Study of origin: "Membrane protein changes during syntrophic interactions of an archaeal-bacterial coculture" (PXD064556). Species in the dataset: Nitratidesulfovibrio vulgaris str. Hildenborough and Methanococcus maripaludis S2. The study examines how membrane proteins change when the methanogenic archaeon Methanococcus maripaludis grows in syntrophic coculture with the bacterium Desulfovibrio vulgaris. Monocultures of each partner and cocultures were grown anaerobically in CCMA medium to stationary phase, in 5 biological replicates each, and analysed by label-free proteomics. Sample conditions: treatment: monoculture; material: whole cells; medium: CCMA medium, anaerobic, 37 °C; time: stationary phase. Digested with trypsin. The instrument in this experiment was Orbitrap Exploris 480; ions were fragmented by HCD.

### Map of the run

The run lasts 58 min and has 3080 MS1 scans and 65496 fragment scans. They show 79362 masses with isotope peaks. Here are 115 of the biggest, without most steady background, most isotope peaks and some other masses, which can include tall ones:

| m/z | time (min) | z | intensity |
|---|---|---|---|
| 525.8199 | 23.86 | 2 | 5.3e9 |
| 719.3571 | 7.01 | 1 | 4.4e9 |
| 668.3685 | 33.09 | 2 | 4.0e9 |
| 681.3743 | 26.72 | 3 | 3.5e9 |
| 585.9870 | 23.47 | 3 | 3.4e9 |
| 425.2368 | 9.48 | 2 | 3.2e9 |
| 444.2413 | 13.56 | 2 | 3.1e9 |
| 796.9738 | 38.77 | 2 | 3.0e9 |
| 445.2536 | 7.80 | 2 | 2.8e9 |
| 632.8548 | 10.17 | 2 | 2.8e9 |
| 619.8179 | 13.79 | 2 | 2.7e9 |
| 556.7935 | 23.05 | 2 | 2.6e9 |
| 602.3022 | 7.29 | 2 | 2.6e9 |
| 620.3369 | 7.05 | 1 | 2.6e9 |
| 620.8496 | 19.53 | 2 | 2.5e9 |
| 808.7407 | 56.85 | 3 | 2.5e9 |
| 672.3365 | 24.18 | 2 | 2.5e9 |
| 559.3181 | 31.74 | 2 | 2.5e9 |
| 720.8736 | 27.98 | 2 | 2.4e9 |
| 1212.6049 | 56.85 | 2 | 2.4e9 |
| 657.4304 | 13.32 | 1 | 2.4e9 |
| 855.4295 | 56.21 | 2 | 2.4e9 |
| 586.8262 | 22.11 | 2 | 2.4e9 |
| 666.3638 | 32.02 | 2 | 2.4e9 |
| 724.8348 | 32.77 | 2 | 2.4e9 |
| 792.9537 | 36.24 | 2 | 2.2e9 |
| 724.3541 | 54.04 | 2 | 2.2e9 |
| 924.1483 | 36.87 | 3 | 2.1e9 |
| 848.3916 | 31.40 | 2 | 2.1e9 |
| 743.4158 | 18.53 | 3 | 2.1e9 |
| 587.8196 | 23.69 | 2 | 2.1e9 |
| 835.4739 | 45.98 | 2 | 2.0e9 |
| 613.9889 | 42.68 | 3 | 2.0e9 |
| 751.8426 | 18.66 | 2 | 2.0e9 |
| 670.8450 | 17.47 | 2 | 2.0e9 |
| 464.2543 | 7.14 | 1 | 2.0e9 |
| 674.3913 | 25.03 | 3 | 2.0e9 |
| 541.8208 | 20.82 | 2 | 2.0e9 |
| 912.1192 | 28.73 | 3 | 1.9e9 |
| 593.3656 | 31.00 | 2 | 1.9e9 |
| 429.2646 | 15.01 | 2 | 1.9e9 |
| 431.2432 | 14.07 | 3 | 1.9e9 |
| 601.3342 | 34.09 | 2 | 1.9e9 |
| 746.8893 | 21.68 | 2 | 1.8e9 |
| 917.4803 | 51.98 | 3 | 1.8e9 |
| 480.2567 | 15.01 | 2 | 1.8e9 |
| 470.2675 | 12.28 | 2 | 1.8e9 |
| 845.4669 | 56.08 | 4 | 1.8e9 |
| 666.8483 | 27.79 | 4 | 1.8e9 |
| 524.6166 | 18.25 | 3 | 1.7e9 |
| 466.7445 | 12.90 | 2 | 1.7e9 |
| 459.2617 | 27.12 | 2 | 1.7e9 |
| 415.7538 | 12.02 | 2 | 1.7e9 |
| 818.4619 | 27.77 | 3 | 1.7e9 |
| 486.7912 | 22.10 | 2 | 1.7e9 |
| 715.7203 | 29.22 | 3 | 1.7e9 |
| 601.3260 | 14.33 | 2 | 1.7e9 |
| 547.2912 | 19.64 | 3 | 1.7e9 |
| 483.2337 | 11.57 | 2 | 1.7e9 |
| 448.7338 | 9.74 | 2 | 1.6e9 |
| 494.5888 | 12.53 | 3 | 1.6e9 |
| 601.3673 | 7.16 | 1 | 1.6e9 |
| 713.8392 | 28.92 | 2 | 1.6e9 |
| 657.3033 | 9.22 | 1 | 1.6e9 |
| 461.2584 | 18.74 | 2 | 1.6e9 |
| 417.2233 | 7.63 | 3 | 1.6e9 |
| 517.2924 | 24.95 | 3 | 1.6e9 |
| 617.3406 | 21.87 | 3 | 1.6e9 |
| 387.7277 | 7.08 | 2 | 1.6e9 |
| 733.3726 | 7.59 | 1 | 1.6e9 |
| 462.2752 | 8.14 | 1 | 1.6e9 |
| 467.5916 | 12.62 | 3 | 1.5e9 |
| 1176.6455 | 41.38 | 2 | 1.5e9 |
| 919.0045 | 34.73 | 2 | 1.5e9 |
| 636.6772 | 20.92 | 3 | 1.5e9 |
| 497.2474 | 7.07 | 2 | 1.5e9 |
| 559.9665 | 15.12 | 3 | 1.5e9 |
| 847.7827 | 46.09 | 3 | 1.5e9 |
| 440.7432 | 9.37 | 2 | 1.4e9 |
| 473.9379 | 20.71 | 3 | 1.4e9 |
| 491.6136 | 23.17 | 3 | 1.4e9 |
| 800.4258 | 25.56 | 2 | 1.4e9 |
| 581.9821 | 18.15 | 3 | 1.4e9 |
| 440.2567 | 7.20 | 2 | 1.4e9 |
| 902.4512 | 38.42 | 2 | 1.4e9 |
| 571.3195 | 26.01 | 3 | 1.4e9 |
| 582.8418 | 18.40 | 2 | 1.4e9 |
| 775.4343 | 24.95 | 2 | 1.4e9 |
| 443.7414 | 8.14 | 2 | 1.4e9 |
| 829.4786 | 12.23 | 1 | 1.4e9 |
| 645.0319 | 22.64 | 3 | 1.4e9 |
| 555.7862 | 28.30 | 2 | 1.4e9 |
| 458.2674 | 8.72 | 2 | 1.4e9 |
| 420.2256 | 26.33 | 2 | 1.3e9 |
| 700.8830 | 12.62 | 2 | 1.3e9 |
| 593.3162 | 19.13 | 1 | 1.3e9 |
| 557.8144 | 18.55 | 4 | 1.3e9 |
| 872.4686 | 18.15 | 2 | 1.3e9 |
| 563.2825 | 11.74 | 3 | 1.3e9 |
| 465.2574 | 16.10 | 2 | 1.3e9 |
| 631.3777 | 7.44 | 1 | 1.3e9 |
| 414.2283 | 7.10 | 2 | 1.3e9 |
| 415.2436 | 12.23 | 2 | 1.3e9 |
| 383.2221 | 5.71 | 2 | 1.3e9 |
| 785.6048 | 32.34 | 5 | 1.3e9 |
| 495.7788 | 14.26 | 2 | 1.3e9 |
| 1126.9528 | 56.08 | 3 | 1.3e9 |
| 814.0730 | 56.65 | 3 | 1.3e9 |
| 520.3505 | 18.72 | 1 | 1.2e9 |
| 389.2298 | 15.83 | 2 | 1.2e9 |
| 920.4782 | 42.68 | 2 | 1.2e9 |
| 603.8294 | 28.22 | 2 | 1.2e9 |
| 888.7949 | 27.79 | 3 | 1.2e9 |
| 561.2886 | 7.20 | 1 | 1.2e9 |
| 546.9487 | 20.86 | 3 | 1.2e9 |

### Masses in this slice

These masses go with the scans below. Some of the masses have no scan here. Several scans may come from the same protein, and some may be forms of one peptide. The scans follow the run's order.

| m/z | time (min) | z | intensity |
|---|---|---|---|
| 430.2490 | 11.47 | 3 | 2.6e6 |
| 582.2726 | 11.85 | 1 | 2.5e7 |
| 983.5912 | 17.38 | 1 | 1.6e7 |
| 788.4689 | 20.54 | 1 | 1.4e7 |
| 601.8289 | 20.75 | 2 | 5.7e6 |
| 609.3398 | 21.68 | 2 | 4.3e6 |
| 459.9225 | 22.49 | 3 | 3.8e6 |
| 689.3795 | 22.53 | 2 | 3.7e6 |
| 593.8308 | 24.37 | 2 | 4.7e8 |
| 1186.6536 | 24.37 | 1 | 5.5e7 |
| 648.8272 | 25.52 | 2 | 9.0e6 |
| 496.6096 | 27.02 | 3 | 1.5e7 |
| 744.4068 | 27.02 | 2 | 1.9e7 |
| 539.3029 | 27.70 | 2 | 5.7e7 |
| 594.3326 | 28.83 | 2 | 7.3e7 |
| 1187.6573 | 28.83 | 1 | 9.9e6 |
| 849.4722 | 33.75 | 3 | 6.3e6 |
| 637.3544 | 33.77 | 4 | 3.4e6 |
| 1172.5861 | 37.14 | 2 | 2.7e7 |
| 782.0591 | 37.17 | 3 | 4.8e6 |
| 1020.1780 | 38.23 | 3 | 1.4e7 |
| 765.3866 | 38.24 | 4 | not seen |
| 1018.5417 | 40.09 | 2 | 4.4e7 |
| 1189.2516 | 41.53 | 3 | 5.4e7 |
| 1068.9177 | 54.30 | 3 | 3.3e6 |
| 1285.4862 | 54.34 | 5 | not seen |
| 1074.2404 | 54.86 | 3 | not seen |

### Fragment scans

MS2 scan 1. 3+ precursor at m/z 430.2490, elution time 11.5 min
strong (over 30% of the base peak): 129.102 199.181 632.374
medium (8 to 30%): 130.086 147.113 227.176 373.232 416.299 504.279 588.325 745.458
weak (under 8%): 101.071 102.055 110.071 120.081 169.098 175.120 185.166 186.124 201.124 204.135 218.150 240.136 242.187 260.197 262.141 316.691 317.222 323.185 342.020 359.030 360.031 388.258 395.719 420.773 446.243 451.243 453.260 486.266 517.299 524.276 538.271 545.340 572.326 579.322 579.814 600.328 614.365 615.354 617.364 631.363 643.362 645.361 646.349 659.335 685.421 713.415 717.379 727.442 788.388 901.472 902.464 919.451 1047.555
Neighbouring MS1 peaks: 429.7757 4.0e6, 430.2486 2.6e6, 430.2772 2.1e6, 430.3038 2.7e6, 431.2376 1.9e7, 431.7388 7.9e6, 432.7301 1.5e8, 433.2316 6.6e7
Peptide candidates: none found

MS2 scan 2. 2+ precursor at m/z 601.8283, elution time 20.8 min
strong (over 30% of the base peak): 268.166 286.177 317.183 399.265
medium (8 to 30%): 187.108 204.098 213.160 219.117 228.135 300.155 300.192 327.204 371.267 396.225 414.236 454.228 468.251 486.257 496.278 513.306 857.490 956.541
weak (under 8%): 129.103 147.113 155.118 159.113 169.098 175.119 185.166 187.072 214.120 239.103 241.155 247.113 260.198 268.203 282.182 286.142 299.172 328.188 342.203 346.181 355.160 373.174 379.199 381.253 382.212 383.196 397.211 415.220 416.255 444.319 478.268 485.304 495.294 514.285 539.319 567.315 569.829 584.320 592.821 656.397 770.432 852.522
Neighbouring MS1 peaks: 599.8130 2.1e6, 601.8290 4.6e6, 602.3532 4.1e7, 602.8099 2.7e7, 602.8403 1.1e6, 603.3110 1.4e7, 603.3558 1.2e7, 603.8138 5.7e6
Peptide candidates:
* M(+15.99)VVSNPDLALK 0.90
Source protein: Acetohydroxyacid synthase small subunit Related (MMP0716, Q6LZB3)
Ions assigned: [(147.113, "y1 +K"), (260.198, "y2 +L"), (444.319, "y4 +LA"), (656.397, "y6 +PD"), (770.432, "y7 +N"), (857.490, "y8 +S"), (956.541, "y9 +V"), (247.113, "b2 +M(+15.99)V"), (346.181, "b3 +V"), (129.103, "y1-H2O"), (282.182, "b3-CH4SO"), (219.117, "a2"), (569.829, "precursor-CH4SO²⁺"), (592.821, "precursor-H2O²⁺")]

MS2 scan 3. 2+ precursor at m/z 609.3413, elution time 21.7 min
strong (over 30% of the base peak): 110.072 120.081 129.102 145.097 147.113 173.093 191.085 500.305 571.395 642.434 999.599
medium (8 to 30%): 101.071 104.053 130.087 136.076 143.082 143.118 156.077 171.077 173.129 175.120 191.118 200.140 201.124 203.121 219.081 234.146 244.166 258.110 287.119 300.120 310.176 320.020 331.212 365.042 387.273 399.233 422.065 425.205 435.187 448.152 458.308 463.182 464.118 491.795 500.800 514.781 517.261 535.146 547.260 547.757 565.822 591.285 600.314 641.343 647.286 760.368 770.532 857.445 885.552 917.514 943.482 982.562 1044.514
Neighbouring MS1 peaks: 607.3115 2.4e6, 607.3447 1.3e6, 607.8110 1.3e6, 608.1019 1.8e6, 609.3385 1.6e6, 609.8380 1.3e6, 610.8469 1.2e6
Peptide candidates:
* SMNDKALAVLR 0.99
Source protein: Acetohydroxyacid synthase small subunit Related (MMP0716, Q6LZB3)
Ions assigned: [(175.120, "y1 +R"), (387.273, "y3 +VL"), (458.308, "y4 +A"), (571.395, "y5 +L"), (642.434, "y6 +A"), (770.532, "y7 +K"), (885.552, "y8 +D"), (999.599, "y9 +N"), (500.305, "y9²⁺"), (565.822, "y10²⁺ +M"), (219.081, "b2 +SM"), (448.152, "b4 +ND"), (647.286, "b6 +KA"), (760.368, "b7 +L"), (982.562, "y9-NH3"), (491.795, "y9-NH3²⁺"), (191.085, "a2"), (104.053, "imm M")]

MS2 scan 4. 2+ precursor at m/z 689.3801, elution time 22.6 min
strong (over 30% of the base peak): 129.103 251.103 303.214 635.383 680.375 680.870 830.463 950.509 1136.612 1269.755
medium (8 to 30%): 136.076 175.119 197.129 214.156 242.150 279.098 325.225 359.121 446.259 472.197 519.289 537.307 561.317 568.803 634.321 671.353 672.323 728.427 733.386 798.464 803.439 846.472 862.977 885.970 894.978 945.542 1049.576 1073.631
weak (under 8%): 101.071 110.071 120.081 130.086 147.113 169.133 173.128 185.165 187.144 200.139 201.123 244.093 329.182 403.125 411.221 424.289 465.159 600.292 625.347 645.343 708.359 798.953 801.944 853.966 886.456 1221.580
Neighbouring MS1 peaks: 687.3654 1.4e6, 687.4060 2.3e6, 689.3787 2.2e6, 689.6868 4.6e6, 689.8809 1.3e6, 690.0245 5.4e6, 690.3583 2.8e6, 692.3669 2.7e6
Peptide candidates:
* QLSVFLENKSGR 0.99
Source protein: Acetohydroxyacid synthase small subunit Related (MMP0716, Q6LZB3)
Ions assigned: [(175.119, "y1 +R"), (561.317, "y5"), (803.439, "y7 +LE"), (950.509, "y8 +F"), (1049.576, "y9 +V"), (1136.612, "y10 +S"), (568.803, "y10²⁺"), (625.347, "y11²⁺ +L"), (242.150, "b2 +QL"), (329.182, "b3 +S"), (411.221, "b4-NH3"), (101.071, "a1"), (214.156, "a2"), (680.375, "precursor-H2O²⁺"), (680.870, "precursor-NH3²⁺"), (120.081, "imm F")]
Further peaks fit a co-eluting peptide: DYEGM(+15.99)SVPVKVIVDTDKR/3 at m/z 689.69, with b2 279.098, y2 303.214, b4 465.159, y4 519.289, y5 634.321, y6 733.386, y7 846.472, y8 945.542, y9 1073.631, b11 1221.580, y11 1269.755

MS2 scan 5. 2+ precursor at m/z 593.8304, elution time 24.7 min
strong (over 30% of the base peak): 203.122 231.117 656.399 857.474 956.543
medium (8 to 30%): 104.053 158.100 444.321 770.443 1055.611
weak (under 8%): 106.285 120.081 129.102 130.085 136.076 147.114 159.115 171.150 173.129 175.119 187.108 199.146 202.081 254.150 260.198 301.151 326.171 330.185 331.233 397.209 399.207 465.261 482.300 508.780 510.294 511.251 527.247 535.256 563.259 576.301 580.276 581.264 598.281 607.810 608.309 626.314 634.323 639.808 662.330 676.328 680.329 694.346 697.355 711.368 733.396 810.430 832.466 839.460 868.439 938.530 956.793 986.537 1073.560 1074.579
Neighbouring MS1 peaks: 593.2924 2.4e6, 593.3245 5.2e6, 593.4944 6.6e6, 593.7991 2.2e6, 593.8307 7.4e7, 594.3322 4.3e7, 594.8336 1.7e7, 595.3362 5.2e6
Compared with scan 2, the neutral mass is about 16.00 Da lighter. The peaks in common include scan 2's y1, y2, y4, y6, y7, y8 and y9. Moved by the same mass: that scan's b2 to 231.117, b3 to 330.185.
Peptide candidates:
* MVVSNPDLALK 0.99
Source protein: Acetohydroxyacid synthase small subunit Related (MMP0716, Q6LZB3)
Ions assigned: [(147.114, "y1 +K"), (260.198, "y2 +L"), (331.233, "y3 +A"), (444.321, "y4 +L"), (656.399, "y6 +PD"), (770.443, "y7 +N"), (857.474, "y8 +S"), (956.543, "y9 +V"), (1055.611, "y10 +V"), (231.117, "b2 +MV"), (330.185, "b3 +V"), (129.102, "y1-H2O"), (130.085, "y1-NH3"), (839.460, "y8-H2O"), (938.530, "y9-H2O"), (399.207, "b4-H2O"), (203.122, "a2"), (159.115, "internal VS-CO"), (171.150, "internal VV-CO"), (187.108, "internal VS"), (199.146, "internal VV"), (202.081, "internal SN"), (301.151, "internal VSN"), (326.171, "internal PDL"), (397.209, "internal PDLA"), (510.294, "internal PDLAL"), (104.053, "imm M")]
Further peaks fit a co-eluting peptide: ISGPVVVAEGMK/2 at m/z 593.83, with y5 535.256, y6 634.323, y7 733.396, y8 832.466, y10 986.537

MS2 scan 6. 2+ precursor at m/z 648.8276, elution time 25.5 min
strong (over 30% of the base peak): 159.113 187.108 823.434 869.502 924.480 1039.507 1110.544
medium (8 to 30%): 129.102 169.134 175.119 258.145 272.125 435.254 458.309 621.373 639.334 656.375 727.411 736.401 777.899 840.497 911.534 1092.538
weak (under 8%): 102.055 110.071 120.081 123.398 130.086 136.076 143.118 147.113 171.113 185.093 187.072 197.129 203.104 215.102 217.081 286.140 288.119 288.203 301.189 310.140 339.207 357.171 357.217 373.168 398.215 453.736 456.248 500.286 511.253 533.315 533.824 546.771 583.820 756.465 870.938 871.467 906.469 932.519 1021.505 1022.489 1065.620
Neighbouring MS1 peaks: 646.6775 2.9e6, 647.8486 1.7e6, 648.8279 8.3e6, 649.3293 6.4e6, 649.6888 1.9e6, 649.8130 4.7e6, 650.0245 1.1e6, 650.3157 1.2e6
Peptide candidates:
* SVADTSDYGILR 0.99
Source protein: Acetohydroxyacid synthase small subunit Related (MMP0716, Q6LZB3)
Ions assigned: [(175.119, "y1 +R"), (288.203, "y2 +L"), (458.309, "y4 +GI"), (621.373, "y5 +Y"), (736.401, "y6 +D"), (823.434, "y7 +S"), (924.480, "y8 +T"), (1039.507, "y9 +D"), (1110.544, "y10 +A"), (187.108, "b2 +SV"), (258.145, "b3 +A"), (373.168, "b4 +D"), (906.469, "y8-H2O"), (453.736, "y8-H2O²⁺"), (1021.505, "y9-H2O"), (1022.489, "y9-NH3"), (511.253, "y9-H2O²⁺"), (1092.538, "y10-H2O"), (546.771, "y10-H2O²⁺"), (159.113, "a2"), (143.118, "internal VA-CO"), (171.113, "internal VA"), (187.072, "internal AD"), (217.081, "internal DT"), (286.140, "internal VAD"), (288.119, "internal ADT"), (136.076, "imm Y")]

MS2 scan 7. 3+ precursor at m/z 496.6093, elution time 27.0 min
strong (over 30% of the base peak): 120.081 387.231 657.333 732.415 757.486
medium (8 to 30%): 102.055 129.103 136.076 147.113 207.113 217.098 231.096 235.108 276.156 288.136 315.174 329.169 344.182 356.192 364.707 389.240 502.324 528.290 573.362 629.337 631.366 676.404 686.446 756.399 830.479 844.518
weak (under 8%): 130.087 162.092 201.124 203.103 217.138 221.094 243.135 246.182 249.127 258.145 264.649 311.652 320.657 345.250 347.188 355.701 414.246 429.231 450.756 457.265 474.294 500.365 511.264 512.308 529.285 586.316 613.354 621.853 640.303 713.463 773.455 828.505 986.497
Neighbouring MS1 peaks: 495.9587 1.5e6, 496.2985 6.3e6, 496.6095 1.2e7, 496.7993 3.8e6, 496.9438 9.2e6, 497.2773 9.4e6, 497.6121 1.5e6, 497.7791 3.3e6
Peptide candidates:
* SGRLNEVTEILEK 0.99
Source protein: Acetohydroxyacid synthase small subunit Related (MMP0716, Q6LZB3)
Ions assigned: [(147.113, "y1 +K"), (276.156, "y2 +E"), (389.240, "y3 +L"), (502.324, "y4 +I"), (631.366, "y5 +E"), (732.415, "y6 +T"), (414.246, "b4"), (528.290, "b5 +N"), (264.649, "b5²⁺"), (657.333, "b6 +E"), (329.169, "b6²⁺"), (756.399, "b7 +V"), (429.231, "b8²⁺ +T"), (986.497, "b9 +E"), (129.103, "y1-H2O"), (130.087, "y1-NH3"), (258.145, "y2-H2O"), (613.354, "y5-H2O"), (511.264, "b5-NH3"), (640.303, "b6-NH3"), (320.657, "b6-NH3²⁺"), (629.337, "a6"), (201.124, "internal VT"), (203.103, "internal TE-CO"), (231.096, "internal TE"), (243.135, "internal EI"), (344.182, "internal TEI"), (457.265, "internal TEIL"), (102.055, "imm E")]
Further peaks fit a co-eluting peptide: FSAIVEVVK/2 at m/z 496.30, with b2 235.108, y2 246.182, y3 345.250, y4 474.294, y5 573.362, y6 686.446, y7 757.486, y8 844.518

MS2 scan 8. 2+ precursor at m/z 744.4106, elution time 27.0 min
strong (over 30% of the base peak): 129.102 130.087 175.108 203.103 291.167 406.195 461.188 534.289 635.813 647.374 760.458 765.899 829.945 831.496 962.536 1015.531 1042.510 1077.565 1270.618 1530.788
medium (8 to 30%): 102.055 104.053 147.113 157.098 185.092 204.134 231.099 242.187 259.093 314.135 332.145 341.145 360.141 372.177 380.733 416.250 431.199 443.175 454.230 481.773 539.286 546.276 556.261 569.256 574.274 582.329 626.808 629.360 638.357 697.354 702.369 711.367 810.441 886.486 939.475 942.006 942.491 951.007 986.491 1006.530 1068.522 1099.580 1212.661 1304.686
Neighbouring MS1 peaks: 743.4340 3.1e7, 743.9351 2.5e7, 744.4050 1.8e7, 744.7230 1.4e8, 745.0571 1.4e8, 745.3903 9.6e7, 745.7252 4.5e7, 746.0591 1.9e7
Peptide candidates:
* SGRLNEVTEILEK 0.90
Source protein: Acetohydroxyacid synthase small subunit Related (MMP0716, Q6LZB3)
Ions assigned: [(147.113, "y1 +K"), (831.496, "y7"), (416.250, "y7²⁺"), (986.491, "b9"), (1099.580, "b10 +I"), (1212.661, "b11 +L"), (129.102, "y1-H2O"), (130.087, "y1-NH3"), (102.055, "imm E")]
Further peaks fit a co-eluting peptide: TTEELKPENIDMAIIKDSGK/3 at m/z 744.72, with b2 203.103, y2 204.134, y3 291.167, b3 332.145, y4 406.195, b4 461.188, y5 534.289, b5 574.274, y6 647.374, b6 702.369, y7 760.458, y9 962.536, b9 1042.510, y10 1077.565, b11 1270.618, y12 1304.686, y14 1530.788

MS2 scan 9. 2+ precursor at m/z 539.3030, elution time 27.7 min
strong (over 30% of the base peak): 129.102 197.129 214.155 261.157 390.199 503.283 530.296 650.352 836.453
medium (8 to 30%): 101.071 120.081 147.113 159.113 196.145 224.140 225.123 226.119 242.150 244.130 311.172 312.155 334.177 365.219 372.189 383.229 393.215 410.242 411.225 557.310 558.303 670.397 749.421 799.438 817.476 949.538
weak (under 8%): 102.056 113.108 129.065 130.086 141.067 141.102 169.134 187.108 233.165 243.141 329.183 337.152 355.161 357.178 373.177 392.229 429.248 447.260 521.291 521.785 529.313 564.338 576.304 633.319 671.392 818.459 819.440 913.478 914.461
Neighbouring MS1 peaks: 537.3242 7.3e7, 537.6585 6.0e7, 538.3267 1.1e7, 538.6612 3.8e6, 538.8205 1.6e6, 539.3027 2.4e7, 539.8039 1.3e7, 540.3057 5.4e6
Peptide candidates:
* QLSVFLENK 0.50
* QISVFLENK 0.50
Source protein: Acetohydroxyacid synthase small subunit Related (MMP0716, Q6LZB3)
Ions assigned (best match): [(147.113, "y1 +K"), (261.157, "y2 +N"), (390.199, "y3 +E"), (503.283, "y4 +L"), (650.352, "y5 +F"), (749.421, "y6 +V"), (836.453, "y7 +S"), (949.538, "y8 +L"), (242.150, "b2 +QL"), (329.183, "b3 +S"), (129.102, "y1-H2O"), (130.086, "y1-NH3"), (244.130, "y2-NH3"), (372.189, "y3-H2O"), (373.177, "y3-NH3"), (243.141, "y4-H2O²⁺"), (224.140, "b2-H2O"), (225.123, "b2-NH3"), (311.172, "b3-H2O"), (312.155, "b3-NH3"), (410.242, "b4-H2O"), (411.225, "b4-NH3"), (557.310, "b5-H2O"), (670.397, "b6-H2O"), (799.438, "b7-H2O"), (913.478, "b8-H2O"), (914.461, "b8-NH3"), (101.071, "a1"), (214.155, "a2"), (530.296, "precursor-H2O²⁺"), (159.113, "internal SV-CO"), (187.108, "internal SV"), (334.177, "internal SVF"), (357.178, "internal LEN"), (447.260, "internal LSVF"), (102.056, "imm E"), (120.081, "imm F")]

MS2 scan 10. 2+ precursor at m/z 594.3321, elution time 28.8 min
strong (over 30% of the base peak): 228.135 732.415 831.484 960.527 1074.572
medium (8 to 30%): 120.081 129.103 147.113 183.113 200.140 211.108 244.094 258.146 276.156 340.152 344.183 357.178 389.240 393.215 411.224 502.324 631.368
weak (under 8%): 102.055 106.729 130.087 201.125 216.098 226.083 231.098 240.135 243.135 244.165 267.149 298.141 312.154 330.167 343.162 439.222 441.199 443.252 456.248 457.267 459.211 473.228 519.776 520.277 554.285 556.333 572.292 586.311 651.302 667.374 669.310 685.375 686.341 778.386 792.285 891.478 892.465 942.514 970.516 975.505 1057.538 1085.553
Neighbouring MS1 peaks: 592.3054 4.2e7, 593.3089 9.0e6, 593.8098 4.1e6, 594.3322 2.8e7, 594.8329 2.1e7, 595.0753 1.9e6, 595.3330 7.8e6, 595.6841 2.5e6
Compared with scan 7, this peptide measures about 300.16 Da lighter. The peaks in common include that scan's y1, y2, y3, y4, y5 and y6. Moved by the same mass: that scan's b5 to 228.135 (b2 here), b6 to 357.178 (b3 here), b7 to 456.248 (b4 here), b9 to 686.341 (b6 here).
Peptide candidates:
* LNEVTEILEK 0.99
Source protein: Acetohydroxyacid synthase small subunit Related (MMP0716, Q6LZB3)
Ions assigned: [(147.113, "y1 +K"), (276.156, "y2 +E"), (389.240, "y3 +L"), (502.324, "y4 +I"), (631.368, "y5 +E"), (732.415, "y6 +T"), (831.484, "y7 +V"), (960.527, "y8 +E"), (1074.572, "y9 +N"), (228.135, "b2 +LN"), (357.178, "b3 +E"), (456.248, "b4 +V"), (686.341, "b6 +TE"), (129.103, "y1-H2O"), (130.087, "y1-NH3"), (258.146, "y2-H2O"), (942.514, "y8-H2O"), (1057.538, "y9-NH3"), (211.108, "b2-NH3"), (340.152, "b3-NH3"), (439.222, "b4-NH3"), (669.310, "b6-NH3"), (200.140, "a2"), (183.113, "internal VT-H2O"), (201.125, "internal VT"), (216.098, "internal NE-CO"), (226.083, "internal NE-H2O"), (231.098, "internal TE"), (243.135, "internal EI"), (244.094, "internal NE"), (312.154, "internal EVT-H2O"), (330.167, "internal EVT"), (343.162, "internal NEV"), (344.183, "internal TEI"), (443.252, "internal VTEI"), (457.267, "internal TEIL"), (459.211, "internal EVTE"), (102.055, "imm E")]

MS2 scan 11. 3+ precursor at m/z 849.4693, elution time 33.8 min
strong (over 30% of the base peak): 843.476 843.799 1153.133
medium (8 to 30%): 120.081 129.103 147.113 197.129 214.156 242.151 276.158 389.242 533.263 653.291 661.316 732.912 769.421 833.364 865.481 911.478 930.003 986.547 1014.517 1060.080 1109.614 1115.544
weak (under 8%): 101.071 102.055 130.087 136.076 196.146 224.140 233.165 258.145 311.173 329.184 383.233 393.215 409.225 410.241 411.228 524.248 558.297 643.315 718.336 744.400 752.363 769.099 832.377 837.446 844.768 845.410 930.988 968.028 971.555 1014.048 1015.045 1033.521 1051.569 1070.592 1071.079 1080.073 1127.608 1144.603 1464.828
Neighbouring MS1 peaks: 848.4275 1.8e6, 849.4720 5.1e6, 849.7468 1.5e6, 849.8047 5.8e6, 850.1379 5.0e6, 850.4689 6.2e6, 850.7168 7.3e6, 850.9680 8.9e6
Relative to scan 7, the neutral mass is about 1058.58 Da heavier. Recurring here: scan 7's y1, y2 and y3.
Peptide candidates:
* QLSVFLENKSGRLNEVTEILEK 0.90
Source protein: Acetohydroxyacid synthase small subunit Related (MMP0716, Q6LZB3)
Ions assigned: [(147.113, "y1 +K"), (276.158, "y2 +E"), (389.242, "y3 +L"), (865.481, "y15²⁺"), (930.003, "y16²⁺ +E"), (986.547, "y17²⁺ +L"), (1060.080, "y18²⁺ +F"), (1109.614, "y19²⁺ +V"), (1153.133, "y20²⁺ +S"), (242.151, "b2 +QL"), (329.184, "b3 +S"), (129.103, "y1-H2O"), (130.087, "y1-NH3"), (258.145, "y2-H2O"), (1051.569, "y18-NH3²⁺"), (224.140, "b2-H2O"), (311.173, "b3-H2O"), (410.241, "b4-H2O"), (411.228, "b4-NH3"), (558.297, "b5-NH3"), (1071.079, "b19-NH3²⁺"), (1127.608, "b20-NH3²⁺"), (101.071, "a1"), (214.156, "a2"), (843.799, "precursor-NH3³⁺"), (102.055, "imm E"), (120.081, "imm F")]

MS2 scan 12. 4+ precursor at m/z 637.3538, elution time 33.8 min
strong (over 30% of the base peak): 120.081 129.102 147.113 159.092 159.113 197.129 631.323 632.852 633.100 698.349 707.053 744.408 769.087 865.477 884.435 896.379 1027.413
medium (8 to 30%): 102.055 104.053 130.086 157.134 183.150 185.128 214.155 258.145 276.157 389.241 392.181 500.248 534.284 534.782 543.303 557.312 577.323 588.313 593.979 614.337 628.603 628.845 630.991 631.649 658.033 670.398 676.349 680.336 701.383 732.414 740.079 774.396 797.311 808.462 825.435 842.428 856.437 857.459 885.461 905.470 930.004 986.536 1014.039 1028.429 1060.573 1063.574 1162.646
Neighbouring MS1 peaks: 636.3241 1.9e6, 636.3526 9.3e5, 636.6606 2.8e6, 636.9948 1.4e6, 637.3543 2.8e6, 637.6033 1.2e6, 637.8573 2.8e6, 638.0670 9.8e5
Same neutral mass as scan 11, at another charge and at about the same time. Recurring here: that scan's y1, y2, y3, y15²⁺, y16²⁺ and y17²⁺.
Peptide candidates:
* QLSVFLENKSGRLNEVTEILEK 0.99
Source protein: Acetohydroxyacid synthase small subunit Related (MMP0716, Q6LZB3)
Ions assigned: [(147.113, "y1 +K"), (276.157, "y2 +E"), (389.241, "y3 +L"), (732.414, "y6 +TEI"), (744.408, "y13²⁺"), (808.462, "y14²⁺ +K"), (865.477, "y15²⁺ +N"), (577.323, "y15³⁺"), (930.004, "y16²⁺ +E"), (986.536, "y17²⁺ +L"), (658.033, "y17³⁺"), (707.053, "y18³⁺ +F"), (740.079, "y19³⁺ +V"), (769.087, "y20³⁺ +S"), (129.102, "y1-H2O"), (130.086, "y1-NH3"), (258.145, "y2-H2O"), (614.337, "y5-NH3"), (557.312, "b5-H2O"), (670.398, "b6-H2O"), (1014.039, "b18-H2O²⁺"), (214.155, "a2"), (632.852, "precursor-H2O⁴⁺"), (633.100, "precursor-NH3⁴⁺"), (102.055, "imm E"), (120.081, "imm F")]

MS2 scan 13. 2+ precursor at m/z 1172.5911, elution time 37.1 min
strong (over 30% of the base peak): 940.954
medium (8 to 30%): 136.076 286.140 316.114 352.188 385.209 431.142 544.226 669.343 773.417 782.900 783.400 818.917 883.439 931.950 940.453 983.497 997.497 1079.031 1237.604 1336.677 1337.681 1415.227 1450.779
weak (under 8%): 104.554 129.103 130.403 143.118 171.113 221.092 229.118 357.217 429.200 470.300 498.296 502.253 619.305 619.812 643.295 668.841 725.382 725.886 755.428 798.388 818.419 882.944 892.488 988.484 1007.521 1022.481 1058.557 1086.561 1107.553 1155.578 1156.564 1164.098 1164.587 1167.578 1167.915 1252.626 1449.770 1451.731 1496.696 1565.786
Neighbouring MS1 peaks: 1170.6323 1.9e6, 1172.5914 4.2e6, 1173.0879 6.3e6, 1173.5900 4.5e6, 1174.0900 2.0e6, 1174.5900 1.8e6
Peptide candidates:
* GIDVLKEHDTEVLDAEDIYGI 0.99
Source protein: Acetohydroxyacid synthase small subunit Related (MMP0716, Q6LZB3)
Ions assigned: [(352.188, "y3 +YGI"), (1107.553, "y10"), (171.113, "b2 +GI"), (286.140, "b3 +D"), (385.209, "b4 +V"), (498.296, "b5 +L"), (755.428, "b7 +KE"), (892.488, "b8 +H"), (1007.521, "b9 +D"), (1237.604, "b11 +TE"), (619.305, "b11²⁺"), (1336.677, "b12 +V"), (668.841, "b12²⁺"), (1449.770, "b13 +L"), (725.382, "b13²⁺"), (782.900, "b14²⁺ +D"), (818.419, "b15²⁺ +A"), (882.944, "b16²⁺ +E"), (940.453, "b17²⁺ +D"), (1079.031, "y19-NH3²⁺"), (931.950, "b17-NH3²⁺"), (988.484, "b18-NH3²⁺"), (143.118, "a2"), (470.300, "a5"), (316.114, "internal DAE"), (429.200, "internal LDAE"), (431.142, "internal DAED"), (136.076, "imm Y"), (619.812, "b11²⁺ iso1"), (818.917, "b15²⁺ iso1"), (1337.681, "b12 iso1")]

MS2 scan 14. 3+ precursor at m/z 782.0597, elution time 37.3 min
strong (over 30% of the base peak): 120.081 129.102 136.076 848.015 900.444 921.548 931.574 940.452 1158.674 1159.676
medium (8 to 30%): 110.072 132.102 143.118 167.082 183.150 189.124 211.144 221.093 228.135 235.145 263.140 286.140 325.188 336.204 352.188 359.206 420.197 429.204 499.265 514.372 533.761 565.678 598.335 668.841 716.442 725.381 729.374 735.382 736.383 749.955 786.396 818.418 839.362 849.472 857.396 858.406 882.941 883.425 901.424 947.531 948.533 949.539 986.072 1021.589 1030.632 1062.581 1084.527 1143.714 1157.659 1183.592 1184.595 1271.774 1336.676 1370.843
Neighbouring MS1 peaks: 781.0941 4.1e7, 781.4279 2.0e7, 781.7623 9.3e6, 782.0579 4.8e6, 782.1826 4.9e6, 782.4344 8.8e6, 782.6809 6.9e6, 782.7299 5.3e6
Same neutral mass as scan 13, in a different charge state and at about the same time. The peaks in common include scan 13's b3, b12, b12²⁺, b13²⁺, b15²⁺, b16²⁺, b17²⁺ and y3.
Peptide candidates:
* GIDVLKEHDTEVLDAEDIYGI 0.90
Source protein: Acetohydroxyacid synthase small subunit Related (MMP0716, Q6LZB3)
Ions assigned: [(132.102, "y1 +I"), (189.124, "y2 +G"), (352.188, "y3 +Y"), (286.140, "b3 +GID"), (1336.676, "b12"), (668.841, "b12²⁺"), (725.381, "b13²⁺ +L"), (818.418, "b15²⁺ +DA"), (882.941, "b16²⁺ +E"), (940.452, "b17²⁺ +D"), (143.118, "a2"), (110.072, "imm H"), (136.076, "imm Y")]
Further peaks fit a co-eluting peptide: VVHYVMGNPSAEFPVQVQLVSKSDILIR/4 at m/z 782.18, with b3 336.204, b4 499.265, y4 514.372, b5 598.335, b6 729.374, b7 786.396, b8 900.444, y9 1030.632, b10 1084.527, y10 1143.714, y11 1271.774, y12 1370.843

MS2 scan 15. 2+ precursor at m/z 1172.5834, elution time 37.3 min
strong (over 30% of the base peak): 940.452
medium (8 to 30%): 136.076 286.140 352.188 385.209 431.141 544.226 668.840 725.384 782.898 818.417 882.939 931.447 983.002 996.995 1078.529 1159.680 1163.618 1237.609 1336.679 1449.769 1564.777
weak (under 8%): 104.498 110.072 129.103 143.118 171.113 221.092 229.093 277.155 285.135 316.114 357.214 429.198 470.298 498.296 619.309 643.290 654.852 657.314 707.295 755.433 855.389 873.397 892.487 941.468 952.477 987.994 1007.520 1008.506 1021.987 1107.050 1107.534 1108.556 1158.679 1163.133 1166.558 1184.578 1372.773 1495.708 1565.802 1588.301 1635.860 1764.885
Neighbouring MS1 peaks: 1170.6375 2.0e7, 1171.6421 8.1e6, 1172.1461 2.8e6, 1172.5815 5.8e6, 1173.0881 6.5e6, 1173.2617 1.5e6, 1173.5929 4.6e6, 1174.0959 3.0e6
Same neutral mass as scan 14, at another charge and at about the same time. Recurring here: that scan's b3, b12, b12²⁺, b13²⁺, b15²⁺, b16²⁺, b17²⁺ and y3.
Peptide candidates:
* GIDVLKEHDTEVLDAEDIYGI 0.99
Source protein: Acetohydroxyacid synthase small subunit Related (MMP0716, Q6LZB3)
Ions assigned: [(352.188, "y3 +YGI"), (171.113, "b2 +GI"), (286.140, "b3 +D"), (385.209, "b4 +V"), (498.296, "b5 +L"), (755.433, "b7 +KE"), (892.487, "b8 +H"), (1007.520, "b9 +D"), (1237.609, "b11 +TE"), (619.309, "b11²⁺"), (1336.679, "b12 +V"), (668.840, "b12²⁺"), (1449.769, "b13 +L"), (725.384, "b13²⁺"), (1564.777, "b14 +D"), (782.898, "b14²⁺"), (818.417, "b15²⁺ +A"), (1764.885, "b16 +E"), (882.939, "b16²⁺"), (940.452, "b17²⁺ +D"), (996.995, "b18²⁺ +I"), (1078.529, "b19²⁺ +Y"), (931.447, "b17-H2O²⁺"), (987.994, "b18-H2O²⁺"), (143.118, "a2"), (357.214, "a4"), (470.298, "a5"), (221.092, "internal YG"), (277.155, "internal IY"), (316.114, "internal DAE"), (429.198, "internal LDAE"), (431.141, "internal DAED"), (110.072, "imm H"), (136.076, "imm Y")]

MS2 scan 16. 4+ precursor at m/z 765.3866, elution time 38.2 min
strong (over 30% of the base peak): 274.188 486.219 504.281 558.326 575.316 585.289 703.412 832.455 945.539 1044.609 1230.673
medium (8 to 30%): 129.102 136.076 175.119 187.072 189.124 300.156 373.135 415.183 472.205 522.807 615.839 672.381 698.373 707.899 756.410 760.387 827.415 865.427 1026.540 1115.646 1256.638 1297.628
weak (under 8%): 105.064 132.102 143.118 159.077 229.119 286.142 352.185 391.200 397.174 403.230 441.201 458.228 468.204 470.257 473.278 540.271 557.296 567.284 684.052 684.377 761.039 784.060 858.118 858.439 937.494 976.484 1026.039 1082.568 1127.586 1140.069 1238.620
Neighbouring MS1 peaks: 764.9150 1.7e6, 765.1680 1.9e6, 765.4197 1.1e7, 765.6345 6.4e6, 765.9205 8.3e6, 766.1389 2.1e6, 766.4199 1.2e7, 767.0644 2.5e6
Relative to scan 13, this peptide measures about 714.35 Da heavier. Recurring here: scan 13's y3. Shifted by that mass, divided by the ion's charge: scan 13's b11²⁺ to 976.484 (b17²⁺ here), b13²⁺ to 1082.568 (b19²⁺ here), b14²⁺ to 1140.069 (b20²⁺ here), b17²⁺ to 1297.628 (b23²⁺ here).
Peptide candidates:
* TEDIQKGIDVLKEHDTEVLDAEDIYGI 0.90
Source protein: Acetohydroxyacid synthase small subunit Related (MMP0716, Q6LZB3)
Ions assigned: [(132.102, "y1 +I"), (189.124, "y2 +G"), (352.185, "y3 +Y"), (976.484, "b17²⁺"), (1082.568, "b19²⁺ +VL"), (1140.069, "b20²⁺ +D"), (760.387, "b20³⁺"), (784.060, "b21³⁺ +A"), (1297.628, "b23²⁺ +ED"), (865.427, "b23³⁺"), (441.201, "b4-H2O"), (136.076, "imm Y")]

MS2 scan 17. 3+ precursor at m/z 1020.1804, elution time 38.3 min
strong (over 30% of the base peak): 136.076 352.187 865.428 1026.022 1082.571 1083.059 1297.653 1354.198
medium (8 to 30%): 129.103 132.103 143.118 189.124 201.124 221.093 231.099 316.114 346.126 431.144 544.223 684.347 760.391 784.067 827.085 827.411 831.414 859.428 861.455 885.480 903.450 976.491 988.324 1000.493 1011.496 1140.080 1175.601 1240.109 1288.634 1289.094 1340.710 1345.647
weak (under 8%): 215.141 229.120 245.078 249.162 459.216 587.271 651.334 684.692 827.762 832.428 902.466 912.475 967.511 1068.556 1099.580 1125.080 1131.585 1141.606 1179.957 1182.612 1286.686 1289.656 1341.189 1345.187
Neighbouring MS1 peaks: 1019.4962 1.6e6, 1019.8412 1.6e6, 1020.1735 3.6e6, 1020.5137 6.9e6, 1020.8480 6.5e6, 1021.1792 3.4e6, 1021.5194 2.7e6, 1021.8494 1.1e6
Same neutral mass as scan 16, at another charge and at about the same time. The peaks in common include scan 16's b17²⁺, b19²⁺, b20²⁺, b23²⁺, y1, y2 and y3.
Peptide candidates:
* TEDIQKGIDVLKEHDTEVLDAEDIYGI 0.99
Source protein: Acetohydroxyacid synthase small subunit Related (MMP0716, Q6LZB3)
Ions assigned: [(132.103, "y1 +I"), (189.124, "y2 +G"), (352.187, "y3 +Y"), (231.099, "b2 +TE"), (346.126, "b3 +D"), (459.216, "b4 +I"), (587.271, "b5 +Q"), (885.480, "b8 +KGI"), (1000.493, "b9 +D"), (1099.580, "b10 +V"), (861.455, "b15²⁺"), (976.491, "b17²⁺ +TE"), (1026.022, "b18²⁺ +V"), (1082.571, "b19²⁺ +L"), (1140.080, "b20²⁺ +D"), (1175.601, "b21²⁺ +A"), (1240.109, "b22²⁺ +E"), (1297.653, "b23²⁺ +D"), (1354.198, "b24²⁺ +I"), (903.450, "b16-NH3²⁺"), (1131.585, "b20-NH3²⁺"), (1288.634, "b23-H2O²⁺"), (1289.094, "b23-NH3²⁺"), (1345.187, "b24-H2O²⁺"), (1345.647, "b24-NH3²⁺"), (201.124, "internal DI-CO"), (221.093, "internal YG"), (229.120, "internal DI"), (245.078, "internal ED"), (316.114, "internal DAE"), (431.144, "internal DAED"), (136.076, "imm Y")]

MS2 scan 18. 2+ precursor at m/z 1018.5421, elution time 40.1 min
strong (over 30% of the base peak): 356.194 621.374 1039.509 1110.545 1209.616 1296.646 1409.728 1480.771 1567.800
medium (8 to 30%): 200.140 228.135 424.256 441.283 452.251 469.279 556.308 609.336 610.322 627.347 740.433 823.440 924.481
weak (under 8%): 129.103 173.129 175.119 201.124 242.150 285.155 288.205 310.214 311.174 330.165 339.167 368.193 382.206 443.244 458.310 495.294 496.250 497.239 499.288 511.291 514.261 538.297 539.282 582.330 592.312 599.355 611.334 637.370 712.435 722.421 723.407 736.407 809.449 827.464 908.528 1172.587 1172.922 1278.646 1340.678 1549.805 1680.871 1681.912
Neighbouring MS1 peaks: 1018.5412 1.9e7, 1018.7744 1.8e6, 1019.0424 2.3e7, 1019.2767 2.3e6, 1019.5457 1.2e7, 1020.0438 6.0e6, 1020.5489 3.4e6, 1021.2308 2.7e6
Against scan 6, this peptide measures about 739.43 Da heavier. The peaks in common include scan 6's y2, y4, y5, y6, y7, y8, y9 and y10.
Peptide candidates:
* AGINISALSVADTSDYGILR 0.99
Source protein: Acetohydroxyacid synthase small subunit Related (MMP0716, Q6LZB3)
Ions assigned: [(175.119, "y1 +R"), (288.205, "y2 +L"), (458.310, "y4 +GI"), (621.374, "y5 +Y"), (736.407, "y6 +D"), (823.440, "y7 +S"), (924.481, "y8 +T"), (1039.509, "y9 +D"), (1110.545, "y10 +A"), (1209.616, "y11 +V"), (1296.646, "y12 +S"), (1409.728, "y13 +L"), (1480.771, "y14 +A"), (1567.800, "y15 +S"), (1680.871, "y16 +I"), (242.150, "b3 +AGI"), (356.194, "b4 +N"), (469.279, "b5 +I"), (556.308, "b6 +S"), (627.347, "b7 +A"), (740.433, "b8 +L"), (827.464, "b9 +S"), (441.283, "y4-NH3"), (1278.646, "y12-H2O"), (339.167, "b4-NH3"), (452.251, "b5-NH3"), (538.297, "b6-H2O"), (539.282, "b6-NH3"), (609.336, "b7-H2O"), (610.322, "b7-NH3"), (722.421, "b8-H2O"), (723.407, "b8-NH3"), (809.449, "b9-H2O"), (908.528, "b10-H2O"), (599.355, "a7"), (712.435, "a8"), (173.129, "internal IS-CO"), (200.140, "internal IN-CO"), (201.124, "internal IS"), (228.135, "internal IN"), (285.155, "internal GIN")]

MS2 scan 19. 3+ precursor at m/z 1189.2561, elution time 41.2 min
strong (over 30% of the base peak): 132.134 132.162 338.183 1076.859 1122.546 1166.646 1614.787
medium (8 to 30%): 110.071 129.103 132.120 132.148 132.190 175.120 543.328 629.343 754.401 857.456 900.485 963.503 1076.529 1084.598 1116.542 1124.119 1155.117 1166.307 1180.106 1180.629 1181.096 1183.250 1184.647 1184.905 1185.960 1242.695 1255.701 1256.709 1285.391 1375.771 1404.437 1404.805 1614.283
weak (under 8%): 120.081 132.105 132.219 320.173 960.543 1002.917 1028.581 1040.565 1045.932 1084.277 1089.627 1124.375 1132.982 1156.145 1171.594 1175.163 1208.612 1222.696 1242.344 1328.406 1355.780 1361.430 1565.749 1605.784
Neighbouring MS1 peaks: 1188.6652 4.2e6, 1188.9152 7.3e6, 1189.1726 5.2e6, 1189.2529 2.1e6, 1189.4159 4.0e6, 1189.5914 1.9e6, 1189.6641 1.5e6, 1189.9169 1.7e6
Peptide candidates: none found

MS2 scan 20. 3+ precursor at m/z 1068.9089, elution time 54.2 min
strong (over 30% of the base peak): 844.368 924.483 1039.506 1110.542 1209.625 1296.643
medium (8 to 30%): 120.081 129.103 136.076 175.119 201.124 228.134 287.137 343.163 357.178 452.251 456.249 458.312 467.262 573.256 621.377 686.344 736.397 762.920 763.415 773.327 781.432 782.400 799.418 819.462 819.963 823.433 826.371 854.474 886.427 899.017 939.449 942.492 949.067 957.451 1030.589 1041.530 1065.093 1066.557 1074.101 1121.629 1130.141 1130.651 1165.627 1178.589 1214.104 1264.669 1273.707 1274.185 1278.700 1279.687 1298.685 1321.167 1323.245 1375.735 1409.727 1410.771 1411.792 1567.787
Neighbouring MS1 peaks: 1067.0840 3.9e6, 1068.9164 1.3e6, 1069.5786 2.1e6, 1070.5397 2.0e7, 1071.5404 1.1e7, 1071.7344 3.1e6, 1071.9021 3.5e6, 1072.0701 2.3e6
Relative to scan 18, this peptide measures about 1168.64 Da heavier. Recurring here: that scan's y7, y8, y9, y10, y11, y12, y13 and y15. Moved by the same mass: that scan's b3 to 1410.771 (b13 here).
Peptide candidates:
* LNEVTEILEKAGINISALSVADTSDYGILR 0.99
Source protein: Acetohydroxyacid synthase small subunit Related (MMP0716, Q6LZB3)
Ions assigned: [(175.119, "y1 +R"), (458.312, "y4 +GIL"), (621.377, "y5 +Y"), (736.397, "y6 +D"), (823.433, "y7 +S"), (924.483, "y8 +T"), (1039.506, "y9 +D"), (1110.542, "y10 +A"), (1209.625, "y11 +V"), (1296.643, "y12 +S"), (1409.727, "y13 +L"), (1567.787, "y15 +SA"), (228.134, "b2 +LN"), (357.178, "b3 +E"), (456.249, "b4 +V"), (686.344, "b6 +TE"), (799.418, "b7 +I"), (1041.530, "b9 +LE"), (1410.771, "b13"), (762.920, "b14²⁺ +N"), (819.462, "b15²⁺ +I"), (782.400, "b7-NH3"), (1279.687, "b12-H2O"), (854.474, "b16-NH3²⁺"), (201.124, "internal VT"), (343.163, "internal NEV"), (136.076, "imm Y"), (763.415, "b14²⁺ iso1"), (819.963, "b15²⁺ iso1")]

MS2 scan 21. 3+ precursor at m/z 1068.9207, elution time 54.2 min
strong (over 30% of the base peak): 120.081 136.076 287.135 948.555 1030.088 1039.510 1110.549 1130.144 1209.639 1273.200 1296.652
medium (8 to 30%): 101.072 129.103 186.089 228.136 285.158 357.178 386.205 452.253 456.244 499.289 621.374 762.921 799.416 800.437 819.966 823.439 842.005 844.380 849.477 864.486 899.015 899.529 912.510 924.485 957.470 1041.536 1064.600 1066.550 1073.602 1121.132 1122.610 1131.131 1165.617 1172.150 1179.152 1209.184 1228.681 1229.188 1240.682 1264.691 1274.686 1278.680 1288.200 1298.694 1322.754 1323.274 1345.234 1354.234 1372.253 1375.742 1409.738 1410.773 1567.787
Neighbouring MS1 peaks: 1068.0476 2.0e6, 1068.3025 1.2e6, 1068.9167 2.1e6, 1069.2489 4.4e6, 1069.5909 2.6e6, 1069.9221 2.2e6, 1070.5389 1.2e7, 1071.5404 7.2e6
Same precursor as scan 20 and at about the same time. Recurring here: that scan's y5, y7, y8, y9, y10, y12, y13 and y15.
Peptide candidates:
* LNEVTEILEKAGINISALSVADTSDYGILR 0.90
Source protein: Acetohydroxyacid synthase small subunit Related (MMP0716, Q6LZB3)
Ions assigned: [(621.374, "y5"), (823.439, "y7 +SD"), (924.485, "y8 +T"), (1039.510, "y9 +D"), (1110.549, "y10 +A"), (1296.652, "y12 +SV"), (1409.738, "y13 +L"), (1567.787, "y15 +SA"), (228.136, "b2 +LN"), (357.178, "b3 +E"), (456.244, "b4 +V"), (799.416, "b7 +TEI"), (912.510, "b8 +L"), (1041.536, "b9 +E"), (1240.682, "b11 +KA"), (1410.773, "b13 +GI"), (762.921, "b14²⁺ +N"), (285.158, "internal GIN"), (386.205, "internal EKAG"), (136.076, "imm Y")]

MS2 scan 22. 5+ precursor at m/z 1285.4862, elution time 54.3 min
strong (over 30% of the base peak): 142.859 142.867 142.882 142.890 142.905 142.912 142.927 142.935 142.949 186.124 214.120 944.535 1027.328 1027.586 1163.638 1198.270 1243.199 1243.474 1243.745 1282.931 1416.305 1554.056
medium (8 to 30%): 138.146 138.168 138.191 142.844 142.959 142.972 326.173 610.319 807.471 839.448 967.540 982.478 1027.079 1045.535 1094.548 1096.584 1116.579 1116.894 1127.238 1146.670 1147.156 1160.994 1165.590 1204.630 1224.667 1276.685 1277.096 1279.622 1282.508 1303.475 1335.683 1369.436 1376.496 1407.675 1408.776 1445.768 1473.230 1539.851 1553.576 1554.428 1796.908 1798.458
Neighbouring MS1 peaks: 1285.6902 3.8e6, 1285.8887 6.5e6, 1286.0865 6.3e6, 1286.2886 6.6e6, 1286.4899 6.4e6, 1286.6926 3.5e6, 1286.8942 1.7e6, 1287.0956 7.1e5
Peptide candidates: unassigned

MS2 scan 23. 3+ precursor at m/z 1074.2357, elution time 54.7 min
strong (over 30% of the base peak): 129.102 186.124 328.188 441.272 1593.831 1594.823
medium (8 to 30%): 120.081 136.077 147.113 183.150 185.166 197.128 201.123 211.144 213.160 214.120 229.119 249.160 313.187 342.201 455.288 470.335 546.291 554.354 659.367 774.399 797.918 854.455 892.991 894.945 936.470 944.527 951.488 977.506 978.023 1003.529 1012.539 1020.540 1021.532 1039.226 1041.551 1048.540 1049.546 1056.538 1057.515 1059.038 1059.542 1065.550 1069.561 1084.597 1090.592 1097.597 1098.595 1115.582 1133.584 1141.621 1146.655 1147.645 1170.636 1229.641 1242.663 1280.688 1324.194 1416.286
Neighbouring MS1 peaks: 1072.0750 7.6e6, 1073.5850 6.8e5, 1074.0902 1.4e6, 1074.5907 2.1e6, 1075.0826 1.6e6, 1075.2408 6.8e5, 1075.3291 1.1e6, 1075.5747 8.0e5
Peptide candidates: no reliable match
A peptide near this m/z would explain some peaks: DIVLLPTFEVFVDLPSSQK/2 at m/z 1074.09, with y1 147.113, b2 229.119, b3 328.188, b4 441.272, y5 546.291, b5 554.354, y6 659.367, y7 774.399, y9 1020.540

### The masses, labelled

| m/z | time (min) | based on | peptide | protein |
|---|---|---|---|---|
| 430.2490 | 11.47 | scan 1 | unassigned | - |
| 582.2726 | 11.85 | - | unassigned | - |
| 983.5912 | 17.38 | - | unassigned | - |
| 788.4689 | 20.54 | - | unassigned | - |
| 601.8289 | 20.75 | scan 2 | M(+15.99)VVSNPDLALK | Acetohydroxyacid synthase small subunit Related (Q6LZB3) |
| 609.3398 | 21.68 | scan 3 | SMNDKALAVLR | Acetohydroxyacid synthase small subunit Related (Q6LZB3) |
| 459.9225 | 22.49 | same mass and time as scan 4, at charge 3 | QLSVFLENKSGR | Acetohydroxyacid synthase small subunit Related (Q6LZB3) |
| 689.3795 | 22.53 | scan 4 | QLSVFLENKSGR | Acetohydroxyacid synthase small subunit Related (Q6LZB3) |
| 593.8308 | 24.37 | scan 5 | MVVSNPDLALK | Acetohydroxyacid synthase small subunit Related (Q6LZB3) |
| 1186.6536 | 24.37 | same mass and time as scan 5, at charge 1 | MVVSNPDLALK | Acetohydroxyacid synthase small subunit Related (Q6LZB3) |
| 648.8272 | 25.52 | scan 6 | SVADTSDYGILR | Acetohydroxyacid synthase small subunit Related (Q6LZB3) |
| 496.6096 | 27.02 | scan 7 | SGRLNEVTEILEK | Acetohydroxyacid synthase small subunit Related (Q6LZB3) |
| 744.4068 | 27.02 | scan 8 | SGRLNEVTEILEK | Acetohydroxyacid synthase small subunit Related (Q6LZB3) |
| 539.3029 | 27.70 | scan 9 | QLSVFLENK (I or L uncertain) | Acetohydroxyacid synthase small subunit Related (Q6LZB3) |
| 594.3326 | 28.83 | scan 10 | LNEVTEILEK | Acetohydroxyacid synthase small subunit Related (Q6LZB3) |
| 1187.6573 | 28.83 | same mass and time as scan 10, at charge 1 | LNEVTEILEK | Acetohydroxyacid synthase small subunit Related (Q6LZB3) |
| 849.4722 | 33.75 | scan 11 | QLSVFLENKSGRLNEVTEILEK | Acetohydroxyacid synthase small subunit Related (Q6LZB3) |
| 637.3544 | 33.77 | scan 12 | QLSVFLENKSGRLNEVTEILEK | Acetohydroxyacid synthase small subunit Related (Q6LZB3) |
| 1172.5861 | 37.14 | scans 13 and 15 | GIDVLKEHDTEVLDAEDIYGI | Acetohydroxyacid synthase small subunit Related (Q6LZB3) |
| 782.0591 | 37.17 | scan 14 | GIDVLKEHDTEVLDAEDIYGI | Acetohydroxyacid synthase small subunit Related (Q6LZB3) |
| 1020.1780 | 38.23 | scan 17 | TEDIQKGIDVLKEHDTEVLDAEDIYGI | Acetohydroxyacid synthase small subunit Related (Q6LZB3) |
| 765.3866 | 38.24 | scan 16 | TEDIQKGIDVLKEHDTEVLDAEDIYGI | Acetohydroxyacid synthase small subunit Related (Q6LZB3) |
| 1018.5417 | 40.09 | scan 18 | AGINISALSVADTSDYGILR | Acetohydroxyacid synthase small subunit Related (Q6LZB3) |
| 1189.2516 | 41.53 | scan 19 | unassigned | - |
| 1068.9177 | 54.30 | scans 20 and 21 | LNEVTEILEKAGINISALSVADTSDYGILR | Acetohydroxyacid synthase small subunit Related (Q6LZB3) |
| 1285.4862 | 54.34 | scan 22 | unassigned | - |
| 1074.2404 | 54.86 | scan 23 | unassigned | - |

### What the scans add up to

- Scans 2, 3, 4, 5, 6, 7, 8, 9, 10, 11, 12, 13, 14, 15, 16, 17, 18, 20 and 21: 12 peptides of Acetohydroxyacid synthase small subunit Related (MMP0716, Q6LZB3). These scans cover residues 5-57 and 104-141 of its 141 residues.